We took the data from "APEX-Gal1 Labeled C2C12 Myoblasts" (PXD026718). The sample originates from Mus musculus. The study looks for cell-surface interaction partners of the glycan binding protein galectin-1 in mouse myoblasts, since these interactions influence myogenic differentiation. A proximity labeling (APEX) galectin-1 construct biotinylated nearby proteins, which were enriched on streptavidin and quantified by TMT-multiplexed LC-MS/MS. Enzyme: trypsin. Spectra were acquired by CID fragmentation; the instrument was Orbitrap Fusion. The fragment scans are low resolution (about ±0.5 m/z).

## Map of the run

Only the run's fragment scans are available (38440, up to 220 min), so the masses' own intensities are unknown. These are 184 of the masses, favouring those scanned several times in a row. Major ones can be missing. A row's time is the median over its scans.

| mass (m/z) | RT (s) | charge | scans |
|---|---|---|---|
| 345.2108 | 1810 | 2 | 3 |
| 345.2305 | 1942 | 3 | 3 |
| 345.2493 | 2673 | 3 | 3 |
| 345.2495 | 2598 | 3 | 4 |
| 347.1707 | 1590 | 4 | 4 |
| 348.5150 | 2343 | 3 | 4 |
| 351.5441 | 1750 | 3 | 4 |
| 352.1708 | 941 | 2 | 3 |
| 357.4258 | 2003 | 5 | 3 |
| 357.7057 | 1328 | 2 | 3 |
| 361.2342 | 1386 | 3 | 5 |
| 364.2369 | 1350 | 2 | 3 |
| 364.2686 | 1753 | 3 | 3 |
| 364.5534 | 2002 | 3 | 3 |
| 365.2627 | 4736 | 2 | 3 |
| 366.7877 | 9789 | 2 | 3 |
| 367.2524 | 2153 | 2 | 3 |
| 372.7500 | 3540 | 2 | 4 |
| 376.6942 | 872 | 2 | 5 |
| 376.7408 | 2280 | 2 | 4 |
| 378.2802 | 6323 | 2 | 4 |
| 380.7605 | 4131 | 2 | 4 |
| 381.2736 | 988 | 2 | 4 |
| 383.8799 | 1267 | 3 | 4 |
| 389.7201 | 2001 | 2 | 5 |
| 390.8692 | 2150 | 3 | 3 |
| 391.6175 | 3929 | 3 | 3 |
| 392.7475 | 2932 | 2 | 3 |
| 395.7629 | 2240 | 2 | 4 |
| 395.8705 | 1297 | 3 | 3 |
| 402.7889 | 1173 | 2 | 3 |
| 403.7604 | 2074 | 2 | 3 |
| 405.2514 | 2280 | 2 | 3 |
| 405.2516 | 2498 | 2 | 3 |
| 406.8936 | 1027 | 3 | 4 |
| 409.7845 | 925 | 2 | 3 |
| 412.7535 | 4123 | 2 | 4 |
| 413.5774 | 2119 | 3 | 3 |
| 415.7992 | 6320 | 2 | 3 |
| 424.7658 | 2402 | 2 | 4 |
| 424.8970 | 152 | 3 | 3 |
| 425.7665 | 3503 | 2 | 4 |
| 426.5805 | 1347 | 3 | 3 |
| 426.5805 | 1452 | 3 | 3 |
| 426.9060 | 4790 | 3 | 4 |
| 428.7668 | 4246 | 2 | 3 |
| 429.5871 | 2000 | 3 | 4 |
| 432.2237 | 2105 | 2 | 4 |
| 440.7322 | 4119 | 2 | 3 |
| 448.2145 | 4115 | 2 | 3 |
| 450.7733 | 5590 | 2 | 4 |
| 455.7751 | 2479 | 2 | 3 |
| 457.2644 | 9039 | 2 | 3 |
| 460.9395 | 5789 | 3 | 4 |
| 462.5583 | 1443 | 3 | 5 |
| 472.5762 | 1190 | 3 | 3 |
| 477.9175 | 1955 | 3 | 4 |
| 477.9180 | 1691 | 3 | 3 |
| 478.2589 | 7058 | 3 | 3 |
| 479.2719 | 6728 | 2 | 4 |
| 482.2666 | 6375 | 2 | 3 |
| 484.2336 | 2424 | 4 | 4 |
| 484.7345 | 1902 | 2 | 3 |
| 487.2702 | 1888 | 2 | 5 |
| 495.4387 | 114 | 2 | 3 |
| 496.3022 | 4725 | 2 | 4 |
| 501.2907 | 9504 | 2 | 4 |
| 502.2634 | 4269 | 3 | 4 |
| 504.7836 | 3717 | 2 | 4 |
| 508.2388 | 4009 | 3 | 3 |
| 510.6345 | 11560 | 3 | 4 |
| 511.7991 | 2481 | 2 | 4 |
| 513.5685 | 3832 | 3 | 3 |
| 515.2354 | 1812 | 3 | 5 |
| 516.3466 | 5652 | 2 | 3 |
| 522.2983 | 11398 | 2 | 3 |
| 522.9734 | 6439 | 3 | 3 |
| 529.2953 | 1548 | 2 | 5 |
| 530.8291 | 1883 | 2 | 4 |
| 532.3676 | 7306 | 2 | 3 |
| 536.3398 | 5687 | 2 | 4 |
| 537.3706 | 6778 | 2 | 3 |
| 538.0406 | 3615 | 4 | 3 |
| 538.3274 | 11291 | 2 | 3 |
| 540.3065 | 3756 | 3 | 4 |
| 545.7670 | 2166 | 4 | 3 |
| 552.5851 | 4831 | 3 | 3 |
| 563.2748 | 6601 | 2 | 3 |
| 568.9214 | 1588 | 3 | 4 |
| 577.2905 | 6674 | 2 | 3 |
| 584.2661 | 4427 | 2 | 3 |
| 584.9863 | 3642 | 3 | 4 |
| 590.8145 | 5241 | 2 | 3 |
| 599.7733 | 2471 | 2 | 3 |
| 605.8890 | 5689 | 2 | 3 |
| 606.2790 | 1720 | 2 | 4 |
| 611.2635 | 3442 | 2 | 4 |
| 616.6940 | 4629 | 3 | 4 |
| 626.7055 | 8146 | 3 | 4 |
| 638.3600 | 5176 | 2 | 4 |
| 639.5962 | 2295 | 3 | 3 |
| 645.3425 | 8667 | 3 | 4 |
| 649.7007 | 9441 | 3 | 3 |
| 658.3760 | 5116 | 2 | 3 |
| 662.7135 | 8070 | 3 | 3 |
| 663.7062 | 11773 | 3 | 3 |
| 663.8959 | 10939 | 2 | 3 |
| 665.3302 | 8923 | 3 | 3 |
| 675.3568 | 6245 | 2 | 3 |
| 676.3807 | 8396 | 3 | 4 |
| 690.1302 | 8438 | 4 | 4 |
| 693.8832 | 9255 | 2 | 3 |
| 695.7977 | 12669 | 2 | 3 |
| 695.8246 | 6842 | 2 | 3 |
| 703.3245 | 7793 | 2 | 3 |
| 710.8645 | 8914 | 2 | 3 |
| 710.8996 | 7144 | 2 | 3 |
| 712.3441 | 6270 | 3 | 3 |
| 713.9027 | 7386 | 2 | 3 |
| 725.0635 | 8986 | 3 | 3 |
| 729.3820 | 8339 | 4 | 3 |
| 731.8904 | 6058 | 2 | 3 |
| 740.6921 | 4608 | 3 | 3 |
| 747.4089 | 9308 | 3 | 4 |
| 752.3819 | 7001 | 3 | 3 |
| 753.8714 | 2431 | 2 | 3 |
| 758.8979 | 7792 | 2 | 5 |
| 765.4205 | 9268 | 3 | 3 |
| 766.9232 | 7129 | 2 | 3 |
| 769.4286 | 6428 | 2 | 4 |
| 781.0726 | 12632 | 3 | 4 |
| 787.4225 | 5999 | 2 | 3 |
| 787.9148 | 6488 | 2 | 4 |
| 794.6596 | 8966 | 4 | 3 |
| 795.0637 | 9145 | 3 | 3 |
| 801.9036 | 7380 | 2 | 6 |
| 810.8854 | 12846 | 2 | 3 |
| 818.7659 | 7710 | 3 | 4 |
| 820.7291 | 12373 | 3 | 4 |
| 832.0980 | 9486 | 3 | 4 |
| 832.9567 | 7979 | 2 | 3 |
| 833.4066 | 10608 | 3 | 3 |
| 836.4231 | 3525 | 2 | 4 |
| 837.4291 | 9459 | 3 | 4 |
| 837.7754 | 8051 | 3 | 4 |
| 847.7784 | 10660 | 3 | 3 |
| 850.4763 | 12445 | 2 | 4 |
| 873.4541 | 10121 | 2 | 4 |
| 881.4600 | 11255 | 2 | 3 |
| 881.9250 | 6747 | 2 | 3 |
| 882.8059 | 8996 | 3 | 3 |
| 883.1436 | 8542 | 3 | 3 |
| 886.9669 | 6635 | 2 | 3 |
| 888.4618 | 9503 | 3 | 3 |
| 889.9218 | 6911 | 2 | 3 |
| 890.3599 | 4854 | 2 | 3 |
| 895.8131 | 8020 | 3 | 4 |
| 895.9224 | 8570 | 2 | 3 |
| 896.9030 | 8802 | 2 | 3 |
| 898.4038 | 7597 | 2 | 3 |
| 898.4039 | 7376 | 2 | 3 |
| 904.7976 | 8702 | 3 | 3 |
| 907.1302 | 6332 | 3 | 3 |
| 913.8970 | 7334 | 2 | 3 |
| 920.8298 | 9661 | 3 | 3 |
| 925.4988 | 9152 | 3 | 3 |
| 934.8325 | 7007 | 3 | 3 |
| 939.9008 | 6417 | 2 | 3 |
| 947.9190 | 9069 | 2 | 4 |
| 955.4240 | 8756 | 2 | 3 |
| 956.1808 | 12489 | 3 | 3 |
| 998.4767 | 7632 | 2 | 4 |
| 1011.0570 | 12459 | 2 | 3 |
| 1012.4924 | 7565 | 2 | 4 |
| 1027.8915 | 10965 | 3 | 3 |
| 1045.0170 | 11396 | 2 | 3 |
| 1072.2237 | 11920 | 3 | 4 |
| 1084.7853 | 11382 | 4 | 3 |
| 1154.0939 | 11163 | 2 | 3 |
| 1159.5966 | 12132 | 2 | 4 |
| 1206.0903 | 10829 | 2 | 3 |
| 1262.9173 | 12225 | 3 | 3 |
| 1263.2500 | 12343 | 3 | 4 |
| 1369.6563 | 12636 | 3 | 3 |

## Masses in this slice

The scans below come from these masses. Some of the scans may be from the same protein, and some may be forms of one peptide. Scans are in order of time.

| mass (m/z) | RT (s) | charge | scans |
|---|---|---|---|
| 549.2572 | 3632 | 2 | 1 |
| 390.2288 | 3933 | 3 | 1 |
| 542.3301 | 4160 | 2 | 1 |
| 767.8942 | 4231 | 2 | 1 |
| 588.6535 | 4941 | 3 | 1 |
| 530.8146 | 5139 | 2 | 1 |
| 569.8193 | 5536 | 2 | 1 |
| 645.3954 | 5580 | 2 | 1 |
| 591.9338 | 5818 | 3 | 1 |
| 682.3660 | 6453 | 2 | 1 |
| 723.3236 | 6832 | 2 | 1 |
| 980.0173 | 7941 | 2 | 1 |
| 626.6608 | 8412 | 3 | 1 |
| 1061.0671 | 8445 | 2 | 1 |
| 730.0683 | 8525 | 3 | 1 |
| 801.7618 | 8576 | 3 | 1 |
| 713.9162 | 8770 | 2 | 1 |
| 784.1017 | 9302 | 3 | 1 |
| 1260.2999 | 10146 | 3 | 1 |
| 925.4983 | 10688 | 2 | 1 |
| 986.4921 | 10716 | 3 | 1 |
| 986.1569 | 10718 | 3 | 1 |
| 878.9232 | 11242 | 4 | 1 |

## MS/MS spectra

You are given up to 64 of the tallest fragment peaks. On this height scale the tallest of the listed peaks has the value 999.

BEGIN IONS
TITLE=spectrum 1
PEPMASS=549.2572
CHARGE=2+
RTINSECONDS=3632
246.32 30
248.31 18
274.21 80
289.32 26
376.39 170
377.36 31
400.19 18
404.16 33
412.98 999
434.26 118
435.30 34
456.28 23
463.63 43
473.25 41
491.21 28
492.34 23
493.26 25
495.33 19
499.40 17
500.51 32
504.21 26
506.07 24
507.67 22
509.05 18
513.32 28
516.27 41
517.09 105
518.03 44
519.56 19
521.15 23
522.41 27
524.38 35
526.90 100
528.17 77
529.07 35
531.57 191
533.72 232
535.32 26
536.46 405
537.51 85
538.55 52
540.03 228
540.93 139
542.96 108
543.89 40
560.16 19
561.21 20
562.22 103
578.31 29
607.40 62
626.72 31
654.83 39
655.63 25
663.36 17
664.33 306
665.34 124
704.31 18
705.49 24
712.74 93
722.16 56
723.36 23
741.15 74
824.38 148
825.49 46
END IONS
Candidate peptides:
- SWC[Carbamidomethyl]GAC[Carbamidomethyl]K[TMT6plex]: 99%
Peak labels: b2+ (274.21), y1+ (376.39), y1+ M+1 (377.36), y5++ (412.98), b3+ (434.26), b3+ M+1 (435.30), b4-H2O+ (473.25), b4+ (491.21), y2+ (536.46), y2+ M+1 (537.51), b5+ (562.22), y3+ (607.40), y4+ (664.33), y4+ M+1 (665.34), b6-H2O+ (704.31), b6+ (722.16), b6+ M+1 (723.36), y5+ (824.38), y5+ M+1 (825.49)

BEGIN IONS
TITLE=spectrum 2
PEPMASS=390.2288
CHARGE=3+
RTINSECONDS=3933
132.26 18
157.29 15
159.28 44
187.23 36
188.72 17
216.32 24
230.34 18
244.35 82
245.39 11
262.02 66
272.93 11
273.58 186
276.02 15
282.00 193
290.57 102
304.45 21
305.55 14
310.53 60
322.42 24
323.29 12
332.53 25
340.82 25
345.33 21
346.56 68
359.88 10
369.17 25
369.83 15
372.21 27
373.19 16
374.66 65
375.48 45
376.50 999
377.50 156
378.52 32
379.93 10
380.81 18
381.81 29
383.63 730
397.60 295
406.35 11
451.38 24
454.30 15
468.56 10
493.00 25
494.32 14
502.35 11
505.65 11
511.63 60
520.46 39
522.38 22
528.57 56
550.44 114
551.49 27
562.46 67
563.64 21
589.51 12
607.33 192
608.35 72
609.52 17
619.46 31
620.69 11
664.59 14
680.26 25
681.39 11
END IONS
Candidate peptides:
- LAHEVGWK[TMT6plex]: 95%
Peak labels: immonium W (159.28), y2++ (282.00), b3+ (322.42), y1+ (376.50), y1+ M+1 (377.50), b7++ (397.60), b4+ (451.38), y6++ (493.00), y7++ (528.57), b5+ (550.44), b5+ M+1 (551.49), y2+ (562.46), y2+ M+1 (563.64), b6+ (607.33), b6+ M+1 (608.35), y3+ (619.46)

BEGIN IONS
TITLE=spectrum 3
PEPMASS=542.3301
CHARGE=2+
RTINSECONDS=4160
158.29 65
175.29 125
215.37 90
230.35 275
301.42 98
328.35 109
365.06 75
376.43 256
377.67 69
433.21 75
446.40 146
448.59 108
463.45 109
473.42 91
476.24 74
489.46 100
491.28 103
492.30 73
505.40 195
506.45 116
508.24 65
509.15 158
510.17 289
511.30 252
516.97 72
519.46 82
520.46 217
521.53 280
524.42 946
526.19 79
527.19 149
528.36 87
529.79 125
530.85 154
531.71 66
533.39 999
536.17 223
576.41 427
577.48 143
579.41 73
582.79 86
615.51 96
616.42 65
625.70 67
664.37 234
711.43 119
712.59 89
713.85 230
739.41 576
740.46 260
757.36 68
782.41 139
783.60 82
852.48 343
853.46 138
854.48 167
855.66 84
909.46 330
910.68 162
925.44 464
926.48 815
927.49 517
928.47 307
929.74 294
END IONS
Candidate peptides:
- K[TMT6plex]FAYLGR: 65%
Peak labels: y1+ (175.29), y4-NH3+ (491.28), b2+ (505.40), y4+ (508.24), p-H2O++ (533.39), b3+ (576.41), b3+ M+1 (577.48), y5+ (579.41), b4+ (739.41), b4+ M+1 (740.46), b5+ (852.48), b5+ M+1 (853.46), b6+ (909.46)

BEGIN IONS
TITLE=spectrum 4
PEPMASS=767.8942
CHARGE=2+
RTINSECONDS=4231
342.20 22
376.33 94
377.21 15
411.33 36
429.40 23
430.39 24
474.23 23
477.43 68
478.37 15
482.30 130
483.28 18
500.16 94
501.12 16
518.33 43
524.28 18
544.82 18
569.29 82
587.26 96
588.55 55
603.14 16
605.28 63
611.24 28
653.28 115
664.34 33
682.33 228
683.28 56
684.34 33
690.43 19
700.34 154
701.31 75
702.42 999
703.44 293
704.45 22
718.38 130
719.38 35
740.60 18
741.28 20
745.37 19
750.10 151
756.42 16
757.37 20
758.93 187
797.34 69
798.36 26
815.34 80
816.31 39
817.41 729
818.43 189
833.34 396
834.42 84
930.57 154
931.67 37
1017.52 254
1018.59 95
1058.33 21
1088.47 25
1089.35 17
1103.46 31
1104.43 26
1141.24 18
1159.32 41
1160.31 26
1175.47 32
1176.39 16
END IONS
Candidate peptides:
- ETESASLDPQTK[TMT6plex]: 99%
Peak labels: b3-H2O+ (342.20), y1+ (376.33), y1+ M+1 (377.21), y2+ (477.43), y2+ M+1 (478.37), b5-H2O+ (500.16), b5-H2O+ M+1 (501.12), b5+ (518.33), b6-H2O+ (587.26), b6+ (605.28), b7-H2O+ (700.34), b7-H2O+ M+1 (701.31), y4+ (702.42), b7+ (718.38), b7+ M+1 (719.38), p-H2O++ (758.93), b8-H2O+ (815.34), b8-H2O+ M+1 (816.31), y5+ (817.41), y5+ M+1 (818.43), b8+ (833.34), b8+ M+1 (834.42), y6+ (930.57), y6+ M+1 (931.67), y7+ (1017.52), y7+ M+1 (1018.59)

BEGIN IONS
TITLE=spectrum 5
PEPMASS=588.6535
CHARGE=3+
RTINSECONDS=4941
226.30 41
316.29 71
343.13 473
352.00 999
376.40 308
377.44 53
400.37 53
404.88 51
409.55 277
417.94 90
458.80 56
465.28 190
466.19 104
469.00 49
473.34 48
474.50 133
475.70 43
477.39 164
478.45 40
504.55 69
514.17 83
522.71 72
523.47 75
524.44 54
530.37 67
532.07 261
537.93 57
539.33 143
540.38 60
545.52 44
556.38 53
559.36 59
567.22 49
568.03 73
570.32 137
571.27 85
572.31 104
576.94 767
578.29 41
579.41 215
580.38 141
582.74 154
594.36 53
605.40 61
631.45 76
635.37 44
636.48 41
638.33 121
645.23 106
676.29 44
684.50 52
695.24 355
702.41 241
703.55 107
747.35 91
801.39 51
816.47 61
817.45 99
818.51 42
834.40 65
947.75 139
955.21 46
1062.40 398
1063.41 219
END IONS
Relative to scan 4, this peptide measures about 229.16 Da heavier. Recurring here: that scan's y1+, y2+, y4+ and y5+. Shifted by that mass: that scan's b5+ to 747.35, b6+ to 834.40, b7+ to 947.75, b8+ to 1062.40.
Candidate peptides:
- [TMT6plex]-ETESASLDPQTK[TMT6plex]: 99%
Peak labels: y4++ (352.00), y1+ (376.40), y1+ M+1 (377.44), b6++ (417.94), b7-H2O++ (465.28), b7++ (474.50), y2+ (477.39), y2+ M+1 (478.45), b8++ (532.07), y9-H2O++ (579.41), p-H2O+++ (582.74), y3+ (605.40), b4+ (676.29), y4-H2O+ (684.50), b11++ (695.24), y4+ (702.41), b5+ (747.35), y5+ (817.45), y5+ M+1 (818.51), b6+ (834.40), b7+ (947.75), b8+ (1062.40), b8+ M+1 (1063.41)

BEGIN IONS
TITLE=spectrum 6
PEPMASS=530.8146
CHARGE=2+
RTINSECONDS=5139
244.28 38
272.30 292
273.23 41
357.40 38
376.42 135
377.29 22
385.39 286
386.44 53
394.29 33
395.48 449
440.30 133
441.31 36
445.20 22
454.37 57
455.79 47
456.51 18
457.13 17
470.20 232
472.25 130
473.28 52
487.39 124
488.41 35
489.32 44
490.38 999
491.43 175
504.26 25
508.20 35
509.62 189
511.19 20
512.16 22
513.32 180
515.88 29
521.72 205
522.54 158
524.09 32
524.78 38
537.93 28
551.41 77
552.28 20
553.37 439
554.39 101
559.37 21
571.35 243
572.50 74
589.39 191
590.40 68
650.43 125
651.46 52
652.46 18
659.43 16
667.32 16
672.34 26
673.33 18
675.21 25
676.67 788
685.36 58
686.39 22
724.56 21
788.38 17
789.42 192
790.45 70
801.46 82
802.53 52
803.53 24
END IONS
Candidate peptides:
- DGVISVNK[TMT6plex]: 99%
Peak labels: a3+ (244.28), b3+ (272.30), y1+ (376.42), y1+ M+1 (377.29), b4+ (385.39), b4+ M+1 (386.44), y5++ (395.48), b5-H2O+ (454.37), b5+ (472.25), y2+ (490.38), y2+ M+1 (491.43), p-H2O++ (521.72), b6-H2O+ (553.37), b6-H2O+ M+1 (554.39), b6+ (571.35), y3+ (589.39), y3+ M+1 (590.40), y4+ (676.67), b7+ (685.36), b7+ M+1 (686.39), y5+ (789.42), y5+ M+1 (790.45)

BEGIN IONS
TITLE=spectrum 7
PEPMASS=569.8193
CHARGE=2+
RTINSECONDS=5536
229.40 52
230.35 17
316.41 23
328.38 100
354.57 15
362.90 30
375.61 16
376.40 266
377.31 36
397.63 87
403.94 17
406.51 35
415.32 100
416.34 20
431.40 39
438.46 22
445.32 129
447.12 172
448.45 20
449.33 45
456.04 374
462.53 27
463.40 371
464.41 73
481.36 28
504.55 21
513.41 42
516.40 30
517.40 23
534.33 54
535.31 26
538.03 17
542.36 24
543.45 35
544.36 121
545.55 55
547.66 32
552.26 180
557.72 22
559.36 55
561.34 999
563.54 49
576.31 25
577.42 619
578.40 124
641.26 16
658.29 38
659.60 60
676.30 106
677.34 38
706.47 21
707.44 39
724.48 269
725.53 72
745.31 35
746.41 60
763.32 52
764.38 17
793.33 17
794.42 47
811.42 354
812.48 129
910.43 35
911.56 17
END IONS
Candidate peptides:
- IDVSFNSK[TMT6plex]: 99%
Peak labels: b3+ (328.38), y1+ (376.40), y1+ M+1 (377.31), b4+ (415.32), b4+ M+1 (416.34), y2-H2O+ (445.32), y6++ (456.04), y2+ (463.40), y2+ M+1 (464.41), a5+ (534.33), b5-H2O+ (544.36), b5-H2O+ M+1 (545.55), y3-H2O+ (559.36), y3+ (577.42), y3+ M+1 (578.40), b6+ (676.30), b6+ M+1 (677.34), y4-H2O+ (706.47), y4-NH3+ (707.44), y4+ (724.48), y4+ M+1 (725.53), b7-NH3+ (746.41), y5+ (811.42), y5+ M+1 (812.48)

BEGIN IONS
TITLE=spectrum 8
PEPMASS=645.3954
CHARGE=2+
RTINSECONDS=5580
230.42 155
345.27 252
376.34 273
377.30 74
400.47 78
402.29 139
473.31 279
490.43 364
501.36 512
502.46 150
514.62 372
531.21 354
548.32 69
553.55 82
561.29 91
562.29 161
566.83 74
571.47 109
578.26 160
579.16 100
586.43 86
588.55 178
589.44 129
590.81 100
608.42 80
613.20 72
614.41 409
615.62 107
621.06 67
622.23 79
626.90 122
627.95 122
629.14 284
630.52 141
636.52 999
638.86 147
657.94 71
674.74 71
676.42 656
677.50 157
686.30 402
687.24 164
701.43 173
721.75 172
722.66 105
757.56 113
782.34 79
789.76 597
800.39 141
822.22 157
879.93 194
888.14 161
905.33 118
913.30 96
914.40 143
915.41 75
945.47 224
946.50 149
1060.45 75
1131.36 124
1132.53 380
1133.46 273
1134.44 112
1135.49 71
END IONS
Relative to scan 6, this peptide measures about 229.16 Da heavier. The peaks in common include that scan's y1+, y2+, y3+, y4+ and y5+. Moved by the same mass: scan 6's b3+ to 501.36, b4+ to 614.41, b5+ to 701.43, b6+ to 800.39.
Candidate peptides:
- [TMT6plex]-DGVISVNK[TMT6plex]: 99%
Peak labels: b1+ (345.27), y1+ (376.34), y1+ M+1 (377.30), b2+ (402.29), a3+ or y2-NH3+ (473.31), y2+ (490.43), b3+ (501.36), b3+ M+1 (502.46), y3-H2O+ (571.47), a4+ (586.43), y3+ (589.44), b4+ (614.41), p-H2O++ (636.52), y4+ (676.42), y4+ M+1 (677.50), b5+ (701.43), y5+ (789.76), b6+ (800.39)

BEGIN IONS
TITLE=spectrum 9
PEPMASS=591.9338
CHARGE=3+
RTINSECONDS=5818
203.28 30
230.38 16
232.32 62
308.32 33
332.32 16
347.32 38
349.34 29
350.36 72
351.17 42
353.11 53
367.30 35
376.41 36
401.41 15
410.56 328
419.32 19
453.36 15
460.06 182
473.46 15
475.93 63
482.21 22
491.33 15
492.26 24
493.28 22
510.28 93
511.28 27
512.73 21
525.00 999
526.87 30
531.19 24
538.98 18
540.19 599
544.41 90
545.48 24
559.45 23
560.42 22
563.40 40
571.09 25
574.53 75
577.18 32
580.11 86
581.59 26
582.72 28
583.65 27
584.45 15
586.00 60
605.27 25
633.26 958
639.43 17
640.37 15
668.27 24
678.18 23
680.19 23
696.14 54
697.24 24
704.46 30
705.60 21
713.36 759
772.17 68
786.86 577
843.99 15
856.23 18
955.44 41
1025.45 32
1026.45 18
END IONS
Candidate peptides:
- SDFC[Carbamidomethyl]WC[Carbamidomethyl]VDK[TMT6plex]DGR: 99%
Peak labels: b2+ (203.28), y2+ (232.32), y3+ (347.32), b3+ (350.36), y5++ (410.56), y6++ (460.06), b4-H2O+ (492.26), b4+ (510.28), b4+ M+1 (511.28), y10+++ (525.00), y7++ (540.19), y8++ (633.26), b10++ (772.17), y10++ (786.86), b7+ (955.44)

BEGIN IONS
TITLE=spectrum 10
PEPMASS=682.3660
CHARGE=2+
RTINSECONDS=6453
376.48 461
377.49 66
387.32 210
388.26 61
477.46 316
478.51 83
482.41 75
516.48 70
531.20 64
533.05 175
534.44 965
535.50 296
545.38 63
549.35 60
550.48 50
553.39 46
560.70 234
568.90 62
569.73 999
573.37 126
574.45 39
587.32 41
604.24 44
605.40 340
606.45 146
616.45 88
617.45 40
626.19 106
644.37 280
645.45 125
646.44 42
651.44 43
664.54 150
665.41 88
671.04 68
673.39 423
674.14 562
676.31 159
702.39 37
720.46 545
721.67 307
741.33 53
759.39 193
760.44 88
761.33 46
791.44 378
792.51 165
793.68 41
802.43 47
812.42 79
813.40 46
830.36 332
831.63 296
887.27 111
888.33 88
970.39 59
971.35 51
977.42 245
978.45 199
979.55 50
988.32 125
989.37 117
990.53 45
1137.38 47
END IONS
Candidate peptides:
- LLC[Carbamidomethyl]WADAGTK[TMT6plex]: 99%
Peak labels: y1+ (376.48), y1+ M+1 (377.49), b3+ (387.32), b3+ M+1 (388.26), y2+ (477.46), y2+ M+1 (478.51), y3-H2O+ (516.48), y3+ (534.44), y3+ M+1 (535.50), a4+ (545.38), y8++ (569.73), b4+ (573.37), b4+ M+1 (574.45), y4-H2O+ (587.32), y4+ (605.40), y4+ M+1 (606.45), y9++ or b5-H2O+ (626.19), b5+ (644.37), b5+ M+1 (645.45), p-H2O++ (673.39), y5-H2O+ (702.39), y5+ (720.46), b6-H2O+ (741.33), b6+ (759.39), b6+ M+1 (760.44), y6+ (791.44), y6+ M+1 (792.51), a7+ (802.43), b7-H2O+ (812.42), b7-H2O+ M+1 (813.40), b7+ (830.36), b8+ (887.27), b9-H2O+ (970.39), y7+ (977.42), b9+ (988.32)

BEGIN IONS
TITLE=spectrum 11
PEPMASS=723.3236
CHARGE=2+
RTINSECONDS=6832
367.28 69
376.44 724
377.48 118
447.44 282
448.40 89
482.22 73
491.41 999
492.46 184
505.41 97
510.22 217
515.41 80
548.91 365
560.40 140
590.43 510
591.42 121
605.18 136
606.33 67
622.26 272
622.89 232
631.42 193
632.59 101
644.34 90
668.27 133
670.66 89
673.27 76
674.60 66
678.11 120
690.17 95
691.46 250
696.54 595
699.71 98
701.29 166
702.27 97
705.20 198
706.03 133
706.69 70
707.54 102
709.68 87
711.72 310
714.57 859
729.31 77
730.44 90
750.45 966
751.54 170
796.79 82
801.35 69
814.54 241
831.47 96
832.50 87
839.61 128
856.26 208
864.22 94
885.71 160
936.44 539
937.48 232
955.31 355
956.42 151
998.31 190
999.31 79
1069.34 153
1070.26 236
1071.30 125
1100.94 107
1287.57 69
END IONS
Candidate peptides:
- SDFC[Carbamidomethyl]WC[Carbamidomethyl]VDK[TMT6plex]: 99%
Peak labels: y1+ (376.44), y1+ M+1 (377.48), a4+ (482.22), y2+ (491.41), y2+ M+1 (492.46), b4+ (510.22), y6++ (548.91), y3+ (590.43), y3+ M+1 (591.42), b5+ (696.54), p-H2O++ (714.57), y4+ (750.45), y4+ M+1 (751.54), b6+ (856.26), y5+ (936.44), y5+ M+1 (937.48), b7+ (955.31), b7+ M+1 (956.42), b8+ (1070.26), b8+ M+1 (1071.30)

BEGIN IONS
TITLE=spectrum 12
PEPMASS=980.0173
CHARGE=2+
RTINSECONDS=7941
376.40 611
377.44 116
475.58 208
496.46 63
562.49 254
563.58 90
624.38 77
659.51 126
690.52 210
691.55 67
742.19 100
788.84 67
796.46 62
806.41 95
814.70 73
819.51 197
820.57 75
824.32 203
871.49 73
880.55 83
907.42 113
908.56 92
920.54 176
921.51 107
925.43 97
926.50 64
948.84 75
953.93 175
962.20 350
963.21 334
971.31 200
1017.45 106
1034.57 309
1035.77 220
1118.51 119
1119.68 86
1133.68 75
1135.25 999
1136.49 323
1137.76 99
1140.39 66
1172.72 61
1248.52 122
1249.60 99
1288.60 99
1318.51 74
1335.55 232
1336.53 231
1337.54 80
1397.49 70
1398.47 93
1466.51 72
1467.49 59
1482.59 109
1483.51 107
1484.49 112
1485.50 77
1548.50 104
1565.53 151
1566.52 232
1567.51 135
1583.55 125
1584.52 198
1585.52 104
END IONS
Candidate peptides:
- EALYFSLTNTEQSVK[TMT6plex]: 99%
Peak labels: y1+ (376.40), y1+ M+1 (377.44), y2+ (475.58), y3+ (562.49), y3+ M+1 (563.58), b5+ (624.38), y4+ (690.52), y4+ M+1 (691.55), y11++ (742.19), a7+ (796.46), b7-H2O+ (806.41), y5+ (819.51), y5+ M+1 (820.57), b7+ (824.32), b8-H2O+ (907.42), y6+ (920.54), y6+ M+1 (921.51), b8+ (925.43), b8+ M+1 (926.50), p-H2O++ (971.31), y7+ (1034.57), y8-NH3+ (1118.51), y8-NH3+ M+1 (1119.68), y8+ (1135.25), b10+ (1140.39), y9+ (1248.52), y9+ M+1 (1249.60), y10+ (1335.55), y10+ M+1 (1336.53), b12+ (1397.49), b13-H2O+ (1466.51), b13-H2O+ M+1 (1467.49), y11+ (1482.59), y11+ M+1 (1483.51), b13+ (1484.49), b13+ M+1 (1485.50), b14+ (1583.55)

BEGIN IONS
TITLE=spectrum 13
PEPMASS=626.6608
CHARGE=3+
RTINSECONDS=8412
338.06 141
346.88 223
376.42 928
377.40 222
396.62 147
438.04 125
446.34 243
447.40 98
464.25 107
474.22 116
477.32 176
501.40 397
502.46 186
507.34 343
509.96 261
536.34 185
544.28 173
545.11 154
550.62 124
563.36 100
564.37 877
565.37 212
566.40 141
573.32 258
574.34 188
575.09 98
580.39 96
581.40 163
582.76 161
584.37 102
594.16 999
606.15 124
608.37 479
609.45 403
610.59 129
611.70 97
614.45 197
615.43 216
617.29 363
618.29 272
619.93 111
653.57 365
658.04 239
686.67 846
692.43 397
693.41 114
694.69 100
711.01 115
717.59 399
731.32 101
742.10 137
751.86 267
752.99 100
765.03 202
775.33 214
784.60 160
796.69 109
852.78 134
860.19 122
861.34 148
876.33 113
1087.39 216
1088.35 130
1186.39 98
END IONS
Candidate peptides:
- YFYVSAEQVVQGMK[TMT6plex]: 99%
Peak labels: y4++ (346.88), y1+ (376.42), y1+ M+1 (377.40), b3+ (474.22), y2+ (507.34), y7++ (509.96), b9++ (544.28), y3+ (564.37), y3+ M+1 (565.37), b4+ (573.32), b10++ (594.16), y10++ (653.57), b11++ (658.04), b12++ (686.67), y4+ (692.43), y4+ M+1 (693.41), b6+ (731.32), b13++ (751.86), y12++ (784.60)

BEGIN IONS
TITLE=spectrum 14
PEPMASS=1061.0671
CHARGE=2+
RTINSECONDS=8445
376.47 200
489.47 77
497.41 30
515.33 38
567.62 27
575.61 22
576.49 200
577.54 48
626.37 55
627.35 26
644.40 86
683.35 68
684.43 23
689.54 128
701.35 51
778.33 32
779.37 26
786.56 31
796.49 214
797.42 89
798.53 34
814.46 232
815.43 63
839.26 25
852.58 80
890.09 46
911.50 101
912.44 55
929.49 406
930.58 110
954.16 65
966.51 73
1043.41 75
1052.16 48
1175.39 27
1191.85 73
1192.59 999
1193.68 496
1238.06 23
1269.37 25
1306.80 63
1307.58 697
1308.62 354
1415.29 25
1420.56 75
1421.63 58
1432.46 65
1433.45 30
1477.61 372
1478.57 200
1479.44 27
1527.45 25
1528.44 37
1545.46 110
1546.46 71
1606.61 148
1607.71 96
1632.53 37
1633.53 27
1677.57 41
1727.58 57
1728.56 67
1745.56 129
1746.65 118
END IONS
Candidate peptides:
- ITQTAEGLDPENYLSIK[TMT6plex]: 99%
Peak labels: y1+ (376.47), y2+ (489.47), b5-H2O+ (497.41), b5+ (515.33), y3+ (576.49), y3+ M+1 (577.54), b6-H2O+ (626.37), b6+ (644.40), b7-H2O+ (683.35), y4+ (689.54), b7+ (701.35), a8+ (786.56), b8-H2O+ (796.49), b8+ (814.46), b8+ M+1 (815.43), y5+ (852.58), y14++ (890.09), b9-H2O+ (911.50), b9+ (929.49), b9+ M+1 (930.58), y15++ (954.16), y6+ (966.51), p-H2O++ (1052.16), y8+ (1192.59), y8+ M+1 (1193.68), y9+ (1307.58), y9+ M+1 (1308.62), y11+ (1477.61), y11+ M+1 (1478.57), y12+ (1606.61), y12+ M+1 (1607.71)

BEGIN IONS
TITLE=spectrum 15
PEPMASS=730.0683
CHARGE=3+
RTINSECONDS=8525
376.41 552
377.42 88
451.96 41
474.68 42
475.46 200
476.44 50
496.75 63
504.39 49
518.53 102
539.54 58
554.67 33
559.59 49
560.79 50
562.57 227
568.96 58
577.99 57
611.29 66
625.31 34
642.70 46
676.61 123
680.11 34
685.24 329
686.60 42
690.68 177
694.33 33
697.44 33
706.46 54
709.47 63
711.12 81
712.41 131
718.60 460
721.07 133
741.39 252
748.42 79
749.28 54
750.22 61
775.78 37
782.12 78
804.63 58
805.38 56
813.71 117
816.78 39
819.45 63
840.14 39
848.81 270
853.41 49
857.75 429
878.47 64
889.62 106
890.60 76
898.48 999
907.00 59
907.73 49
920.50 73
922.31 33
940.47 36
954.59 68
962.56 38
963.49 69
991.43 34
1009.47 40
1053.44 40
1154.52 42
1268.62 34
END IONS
Compared with scan 12, this peptide measures about 229.16 Da heavier. The peaks in common include scan 12's y1+, y2+, y3+, y4+, y5+ and y6+.
Candidate peptides:
- [TMT6plex]-EALYFSLTNTEQSVK[TMT6plex]: 99%
Peak labels: y1+ (376.41), y1+ M+1 (377.42), y2+ (475.46), y2+ M+1 (476.44), y3+ (562.57), b8++ (577.99), b10-H2O++ (676.61), b10++ (685.24), y4+ (690.68), b4+ (706.46), y5+ (819.45), b13-H2O++ (848.81), b13++ (857.75), y6+ (920.50), b6+ (940.47)

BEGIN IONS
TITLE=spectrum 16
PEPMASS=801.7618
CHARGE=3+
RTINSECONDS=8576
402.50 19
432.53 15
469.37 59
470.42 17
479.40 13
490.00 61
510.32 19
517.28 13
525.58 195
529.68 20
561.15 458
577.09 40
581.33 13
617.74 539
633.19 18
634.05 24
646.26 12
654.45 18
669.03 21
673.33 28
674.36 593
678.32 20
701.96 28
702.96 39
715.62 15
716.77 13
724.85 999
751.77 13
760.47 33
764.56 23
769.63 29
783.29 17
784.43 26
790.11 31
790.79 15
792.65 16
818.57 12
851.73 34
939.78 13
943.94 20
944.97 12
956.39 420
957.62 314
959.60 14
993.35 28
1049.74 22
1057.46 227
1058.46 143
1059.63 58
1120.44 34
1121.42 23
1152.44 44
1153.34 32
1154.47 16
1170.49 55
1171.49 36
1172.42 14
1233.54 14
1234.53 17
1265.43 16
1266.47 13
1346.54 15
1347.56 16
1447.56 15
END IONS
Candidate peptides:
- [TMT6plex]-APAPPEADAALLTPVNEDLGGR: 99%
Peak labels: b3+ (469.37), b3+ M+1 (470.42), b9++ (525.58), b11++ (617.74), y13-H2O++ (669.03), b12++ (674.36), b13++ (724.85), y7+ (760.47), y9+ (956.39), y10+ (1057.46), y10+ M+1 (1058.46), b10+ (1120.44), b10+ M+1 (1121.42), y11-H2O+ (1152.44), y11-H2O+ M+1 (1153.34), y11+ (1170.49), y11+ M+1 (1171.49)

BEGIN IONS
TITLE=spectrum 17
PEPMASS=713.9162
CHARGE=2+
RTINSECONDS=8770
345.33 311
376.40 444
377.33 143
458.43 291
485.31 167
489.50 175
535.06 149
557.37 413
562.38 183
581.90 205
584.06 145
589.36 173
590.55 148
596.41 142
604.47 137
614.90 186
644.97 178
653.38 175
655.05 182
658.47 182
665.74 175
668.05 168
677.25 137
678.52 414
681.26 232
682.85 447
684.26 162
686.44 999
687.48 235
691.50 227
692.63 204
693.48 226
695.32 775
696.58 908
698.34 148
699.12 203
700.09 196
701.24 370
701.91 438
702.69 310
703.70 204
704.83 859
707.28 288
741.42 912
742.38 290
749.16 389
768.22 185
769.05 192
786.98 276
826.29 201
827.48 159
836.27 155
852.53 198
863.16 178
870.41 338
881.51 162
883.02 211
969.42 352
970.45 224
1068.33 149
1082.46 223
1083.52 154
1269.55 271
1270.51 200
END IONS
Candidate peptides:
- [TMT6plex]-DLVEPWVAIR: 98%
Peak labels: b1+ (345.33), y4+ or b2+ (458.43), y8++ (485.31), b3+ (557.37), a4+ (658.47), b4+ (686.44), b4+ M+1 (687.48), p-H2O++ (704.83), y6+ (741.42), y6+ M+1 (742.38), y7-H2O+ (852.53), y7+ (870.41), y8+ (969.42), y8+ M+1 (970.45), y9+ (1082.46), y9+ M+1 (1083.52)

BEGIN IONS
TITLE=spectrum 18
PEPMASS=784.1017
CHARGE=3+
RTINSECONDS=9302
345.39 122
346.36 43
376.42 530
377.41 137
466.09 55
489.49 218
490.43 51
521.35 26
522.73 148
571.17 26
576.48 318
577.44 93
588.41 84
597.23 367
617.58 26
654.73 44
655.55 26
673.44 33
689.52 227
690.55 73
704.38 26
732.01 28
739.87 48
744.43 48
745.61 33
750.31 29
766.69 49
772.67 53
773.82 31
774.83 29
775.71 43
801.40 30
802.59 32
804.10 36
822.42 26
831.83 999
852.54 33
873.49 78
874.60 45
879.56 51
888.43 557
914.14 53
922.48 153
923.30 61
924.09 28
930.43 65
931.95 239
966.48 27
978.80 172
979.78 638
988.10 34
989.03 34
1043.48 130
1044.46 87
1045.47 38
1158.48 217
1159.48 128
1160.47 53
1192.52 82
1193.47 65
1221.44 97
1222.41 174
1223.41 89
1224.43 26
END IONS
Against scan 14, this peptide measures about 229.16 Da heavier. The peaks in common include scan 14's y1+, y2+, y3+, y4+, y5+, y6+ and y8+. Moved by the same mass: scan 14's b5+ to 744.43, b6+ to 873.49, b7+ to 930.43, b8+ to 1043.48, b9+ to 1158.48.
Candidate peptides:
- [TMT6plex]-ITQTAEGLDPENYLSIK[TMT6plex]: 99%
Peak labels: y4++ (345.39), y1+ (376.42), y1+ M+1 (377.41), y2+ (489.49), y2+ M+1 (490.43), b8++ (522.73), y3+ (576.48), y3+ M+1 (577.44), y8++ (597.23), b4+ (673.44), y4+ (689.52), y4+ M+1 (690.55), b5+ (744.43), y12++ (804.10), b13++ (831.83), y5+ (852.54), b6+ (873.49), b6+ M+1 (874.60), b14++ (888.43), b15-H2O++ (922.48), b7+ (930.43), b15++ (931.95), y6+ (966.48), b16++ (988.10), b8+ (1043.48), b8+ M+1 (1044.46), b9+ (1158.48), b9+ M+1 (1159.48), y8+ (1192.52), y8+ M+1 (1193.47)

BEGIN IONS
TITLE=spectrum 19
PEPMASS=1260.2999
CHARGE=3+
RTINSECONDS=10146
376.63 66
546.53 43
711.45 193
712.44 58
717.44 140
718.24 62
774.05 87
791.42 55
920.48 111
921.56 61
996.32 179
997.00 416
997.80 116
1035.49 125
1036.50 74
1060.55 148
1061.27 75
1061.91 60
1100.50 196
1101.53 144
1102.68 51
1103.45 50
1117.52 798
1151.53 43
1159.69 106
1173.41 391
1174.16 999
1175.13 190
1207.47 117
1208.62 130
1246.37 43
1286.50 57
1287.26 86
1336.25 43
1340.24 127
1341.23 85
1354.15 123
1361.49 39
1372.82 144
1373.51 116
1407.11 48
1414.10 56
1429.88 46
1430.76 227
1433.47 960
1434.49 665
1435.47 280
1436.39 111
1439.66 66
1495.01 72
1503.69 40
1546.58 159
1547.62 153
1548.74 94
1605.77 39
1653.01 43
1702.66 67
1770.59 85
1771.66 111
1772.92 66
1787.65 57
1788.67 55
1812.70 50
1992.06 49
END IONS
Candidate peptides:
- [TMT6plex]-LRPDELFPYGESWGDQLLPEGDDESSAAVK[TMT6plex]: 99%
Peak labels: b4+ (711.45), b4+ M+1 (712.44), y12++ (717.44), b11++ or y13++ (774.05), y6+ (791.42), y7+ (920.48), y7+ M+1 (921.56), b15++ (996.32), y8+ (1035.49), y8+ M+1 (1036.50), b16++ (1060.55), b7+ (1100.50), b7+ M+1 (1101.53), y19++ or b17++ (1117.52), b18++ (1173.41), y10+ (1207.47), b20++ (1286.50), y23++ (1340.24), b22++ (1372.82), y24++ (1414.10), y12+ (1433.47), y12+ M+1 (1434.49), y13+ or b11+ (1546.58), a12+ (1605.77), b28++ (1653.01), b29++ (1702.66), y15+ (1787.65), y15+ M+1 (1788.67), b15+ (1992.06)

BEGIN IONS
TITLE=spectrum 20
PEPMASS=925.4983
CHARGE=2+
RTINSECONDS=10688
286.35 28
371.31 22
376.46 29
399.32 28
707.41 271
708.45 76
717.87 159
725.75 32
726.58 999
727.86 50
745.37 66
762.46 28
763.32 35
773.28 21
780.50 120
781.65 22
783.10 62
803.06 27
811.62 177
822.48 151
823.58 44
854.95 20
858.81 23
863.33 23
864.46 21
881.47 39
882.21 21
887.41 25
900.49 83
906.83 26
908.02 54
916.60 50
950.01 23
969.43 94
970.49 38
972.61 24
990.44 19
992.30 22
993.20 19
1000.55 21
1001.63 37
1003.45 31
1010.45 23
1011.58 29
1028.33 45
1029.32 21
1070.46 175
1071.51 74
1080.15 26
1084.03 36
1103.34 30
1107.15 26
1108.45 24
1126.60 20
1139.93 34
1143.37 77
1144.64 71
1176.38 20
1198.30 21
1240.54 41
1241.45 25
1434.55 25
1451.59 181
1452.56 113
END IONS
Candidate peptides:
- DIGLPNGLTFDPFSK[TMT6plex]: 99%
Peak labels: b4+ (399.32), y4+ (707.41), y4+ M+1 (708.45), y11-H2O++ or y11-NH3++ (717.87), y11++ (726.58), b8-H2O+ (762.46), b8-NH3+ (763.32), b8+ (780.50), b8+ M+1 (781.65), y13++ (811.62), y5+ (822.48), y5+ M+1 (823.58), b9-H2O+ (863.33), b9+ (881.47), y6+ (969.43), y6+ M+1 (970.49), b10-H2O+ (1010.45), b10+ (1028.33), b10+ M+1 (1029.32), y7+ (1070.46), y7+ M+1 (1071.51), b11-NH3+ (1126.60), b11+ (1143.37), y11+ (1451.59), y11+ M+1 (1452.56)

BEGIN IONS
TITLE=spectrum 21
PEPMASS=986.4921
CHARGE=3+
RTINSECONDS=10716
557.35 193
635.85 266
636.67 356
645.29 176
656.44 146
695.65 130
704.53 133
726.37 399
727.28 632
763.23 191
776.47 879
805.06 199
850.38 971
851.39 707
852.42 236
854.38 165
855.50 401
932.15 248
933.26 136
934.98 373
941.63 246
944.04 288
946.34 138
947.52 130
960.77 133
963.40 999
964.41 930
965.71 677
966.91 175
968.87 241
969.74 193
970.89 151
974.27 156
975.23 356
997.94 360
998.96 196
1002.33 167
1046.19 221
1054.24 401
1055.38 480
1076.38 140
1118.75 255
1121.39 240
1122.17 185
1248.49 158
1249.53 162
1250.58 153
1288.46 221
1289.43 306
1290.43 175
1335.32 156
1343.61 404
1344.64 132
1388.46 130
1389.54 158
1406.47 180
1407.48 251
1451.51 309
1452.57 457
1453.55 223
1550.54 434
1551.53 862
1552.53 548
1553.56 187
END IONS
Candidate peptides:
- [TMT6plex]-FYDAQ[Deamidated]FSSLYVGTNGIISTQDFPR at M+1: 55%
- [TMT6plex]-FYDAQFSSLYVGTN[Deamidated]GIISTQDFPR at M+1: 25%
Peak labels for the first candidate: y5-NH3+ or b9++ (645.29), b4+ (726.37), y6+ (763.23), b12++ (805.06), y7+ (850.38), b13++ or b5+ (855.50), b15-H2O++ (932.15), y8-NH3+ (946.34), y8+ (963.40), b16++ (997.94), b6+ (1002.33), b17++ (1054.24), y9+ (1076.38), b9+ (1289.43), b9+ M+1 (1290.43), b22++ (1343.61), b10+ (1452.57), b10+ M+1 (1453.55), b11+ (1551.53), b11+ M+1 (1552.53)

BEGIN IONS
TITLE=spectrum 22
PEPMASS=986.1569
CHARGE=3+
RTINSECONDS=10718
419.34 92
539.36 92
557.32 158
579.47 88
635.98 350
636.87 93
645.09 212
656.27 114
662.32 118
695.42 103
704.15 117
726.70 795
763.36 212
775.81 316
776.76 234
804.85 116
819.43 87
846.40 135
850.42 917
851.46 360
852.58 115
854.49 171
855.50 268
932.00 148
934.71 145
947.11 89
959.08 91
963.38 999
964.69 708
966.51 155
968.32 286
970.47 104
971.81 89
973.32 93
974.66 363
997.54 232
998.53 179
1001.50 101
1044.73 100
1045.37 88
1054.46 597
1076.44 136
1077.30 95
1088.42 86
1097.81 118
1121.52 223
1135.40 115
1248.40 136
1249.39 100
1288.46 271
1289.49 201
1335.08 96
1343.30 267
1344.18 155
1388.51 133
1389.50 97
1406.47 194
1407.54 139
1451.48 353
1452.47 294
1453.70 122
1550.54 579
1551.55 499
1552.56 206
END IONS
Candidate peptides:
- [TMT6plex]-FYDAQFSSLYVGTN[Deamidated]GIISTQDFPR: 80%
Peak labels: y3+ (419.34), y5-NH3+ or b9++ (645.09), y5+ (662.32), y13++ (704.15), y6+ (763.36), b11++ (775.81), y7+ (850.42), y7+ M+1 (851.46), b15-H2O++ (932.00), y17++ (934.71), y8+ (963.38), b16++ (997.54), b6+ (1001.50), b17++ (1054.46), y9+ (1076.44), y9+ M+1 (1077.30), b7+ (1088.42), b18++ (1097.81), y11+ (1248.40), y11+ M+1 (1249.39), b9+ (1288.46), b9+ M+1 (1289.49), b22++ (1343.30), y13+ (1406.47), y13+ M+1 (1407.54), b10+ (1451.48), b10+ M+1 (1452.47), b11+ (1550.54), b11+ M+1 (1551.55)

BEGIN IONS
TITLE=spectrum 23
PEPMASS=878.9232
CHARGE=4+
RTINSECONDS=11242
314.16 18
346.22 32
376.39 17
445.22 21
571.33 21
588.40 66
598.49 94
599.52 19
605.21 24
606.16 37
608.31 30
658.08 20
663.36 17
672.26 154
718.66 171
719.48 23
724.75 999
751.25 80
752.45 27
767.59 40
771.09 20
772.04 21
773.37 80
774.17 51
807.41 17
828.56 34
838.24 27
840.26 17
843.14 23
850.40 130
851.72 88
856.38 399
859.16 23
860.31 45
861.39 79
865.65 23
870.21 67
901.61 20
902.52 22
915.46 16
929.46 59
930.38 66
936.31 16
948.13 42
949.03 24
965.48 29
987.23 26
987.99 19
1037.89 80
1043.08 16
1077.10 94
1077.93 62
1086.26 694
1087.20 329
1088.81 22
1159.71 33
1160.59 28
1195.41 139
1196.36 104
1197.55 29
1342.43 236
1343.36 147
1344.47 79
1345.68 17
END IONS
Candidate peptides:
- [TMT6plex]-ETQYVDDDFPTDFPAIAPFLADIDTSHSR: 90%
Peak labels: b3+ (588.40), b8++ (598.49), y20-H2O+++ or y20-NH3+++ (718.66), y20+++ (724.75), b4+ (751.25), b4+ M+1 (752.45), y14++ (772.04), y21+++ (773.37), b5+ (850.40), y16++ (856.38), y17++ (929.46), y8+ (930.38), b6+ (965.48), y18++ (987.23), y20-H2O++ (1077.10), y20++ (1086.26), y21++ (1159.71), b8+ (1195.41), b8+ M+1 (1196.36), b9+ (1342.43), b9+ M+1 (1343.36)

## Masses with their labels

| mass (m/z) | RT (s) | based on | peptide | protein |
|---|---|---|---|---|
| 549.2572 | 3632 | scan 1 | SWC[Carbamidomethyl]GAC[Carbamidomethyl]K[TMT6plex] | Txndc12 |
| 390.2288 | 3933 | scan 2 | LAHEVGWK[TMT6plex] | Rpl13a |
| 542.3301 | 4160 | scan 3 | K[TMT6plex]FAYLGR (uncertain) | Rpl13a, if the peptide is right |
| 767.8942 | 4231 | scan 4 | ETESASLDPQTK[TMT6plex] | Nid2 |
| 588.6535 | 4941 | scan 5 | [TMT6plex]-ETESASLDPQTK[TMT6plex] | Nid2 |
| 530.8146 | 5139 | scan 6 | DGVISVNK[TMT6plex] | Nid2 |
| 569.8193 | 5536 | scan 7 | IDVSFNSK[TMT6plex] | Nid2 |
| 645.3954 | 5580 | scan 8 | [TMT6plex]-DGVISVNK[TMT6plex] | Nid2 |
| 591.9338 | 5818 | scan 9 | SDFC[Carbamidomethyl]WC[Carbamidomethyl]VDK[TMT6plex]DGR | Nid2 |
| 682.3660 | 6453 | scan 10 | LLC[Carbamidomethyl]WADAGTK[TMT6plex] | Nid2 |
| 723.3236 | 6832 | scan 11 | SDFC[Carbamidomethyl]WC[Carbamidomethyl]VDK[TMT6plex] | Nid2 |
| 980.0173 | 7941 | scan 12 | EALYFSLTNTEQSVK[TMT6plex] | Nid2 |
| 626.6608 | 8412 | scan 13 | YFYVSAEQVVQGMK[TMT6plex] | Txndc12 |
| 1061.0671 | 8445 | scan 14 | ITQTAEGLDPENYLSIK[TMT6plex] | Nid2 |
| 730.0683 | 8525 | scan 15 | [TMT6plex]-EALYFSLTNTEQSVK[TMT6plex] | Nid2 |
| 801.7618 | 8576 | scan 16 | [TMT6plex]-APAPPEADAALLTPVNEDLGGR | Nid2 |
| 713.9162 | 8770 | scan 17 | [TMT6plex]-DLVEPWVAIR | Ephb4 |
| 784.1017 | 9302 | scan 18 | [TMT6plex]-ITQTAEGLDPENYLSIK[TMT6plex] | Nid2 |
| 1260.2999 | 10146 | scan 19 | [TMT6plex]-LRPDELFPYGESWGDQLLPEGDDESSAAVK[TMT6plex] | Nid2 |
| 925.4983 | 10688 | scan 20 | DIGLPNGLTFDPFSK[TMT6plex] | Nid2 |
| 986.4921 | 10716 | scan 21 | [TMT6plex]-FYDAQ[Deamidated]FSSLYVGTNGIISTQDFPR at M+1 (uncertain) | Nid2, if the peptide is right |
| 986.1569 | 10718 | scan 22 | [TMT6plex]-FYDAQFSSLYVGTN[Deamidated]GIISTQDFPR (uncertain) | Nid2, if the peptide is right |
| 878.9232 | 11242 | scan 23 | [TMT6plex]-ETQYVDDDFPTDFPAIAPFLADIDTSHSR | Nid2 |

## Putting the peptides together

- Scans 1 and 13: 2 peptides of Thioredoxin domain-containing protein 12 (Txndc12, Q9CQU0). These scans cover residues 62-68 and 137-150 of its 170 residues.
- Scans 4, 5, 6, 7, 8, 9, 10, 11, 12, 14, 15, 16, 18, 19, 20 and 23: 12 peptides of Nidogen-2 (Nid2, O88322). These scans cover residues 31-60, 91-119, 239-253, 342-349, 383-394, 421-442, 652-668, 1086-1097, 1300-1324 and 1364-1371 of its 1403 residues. Scans 21 and 22 may belong here too.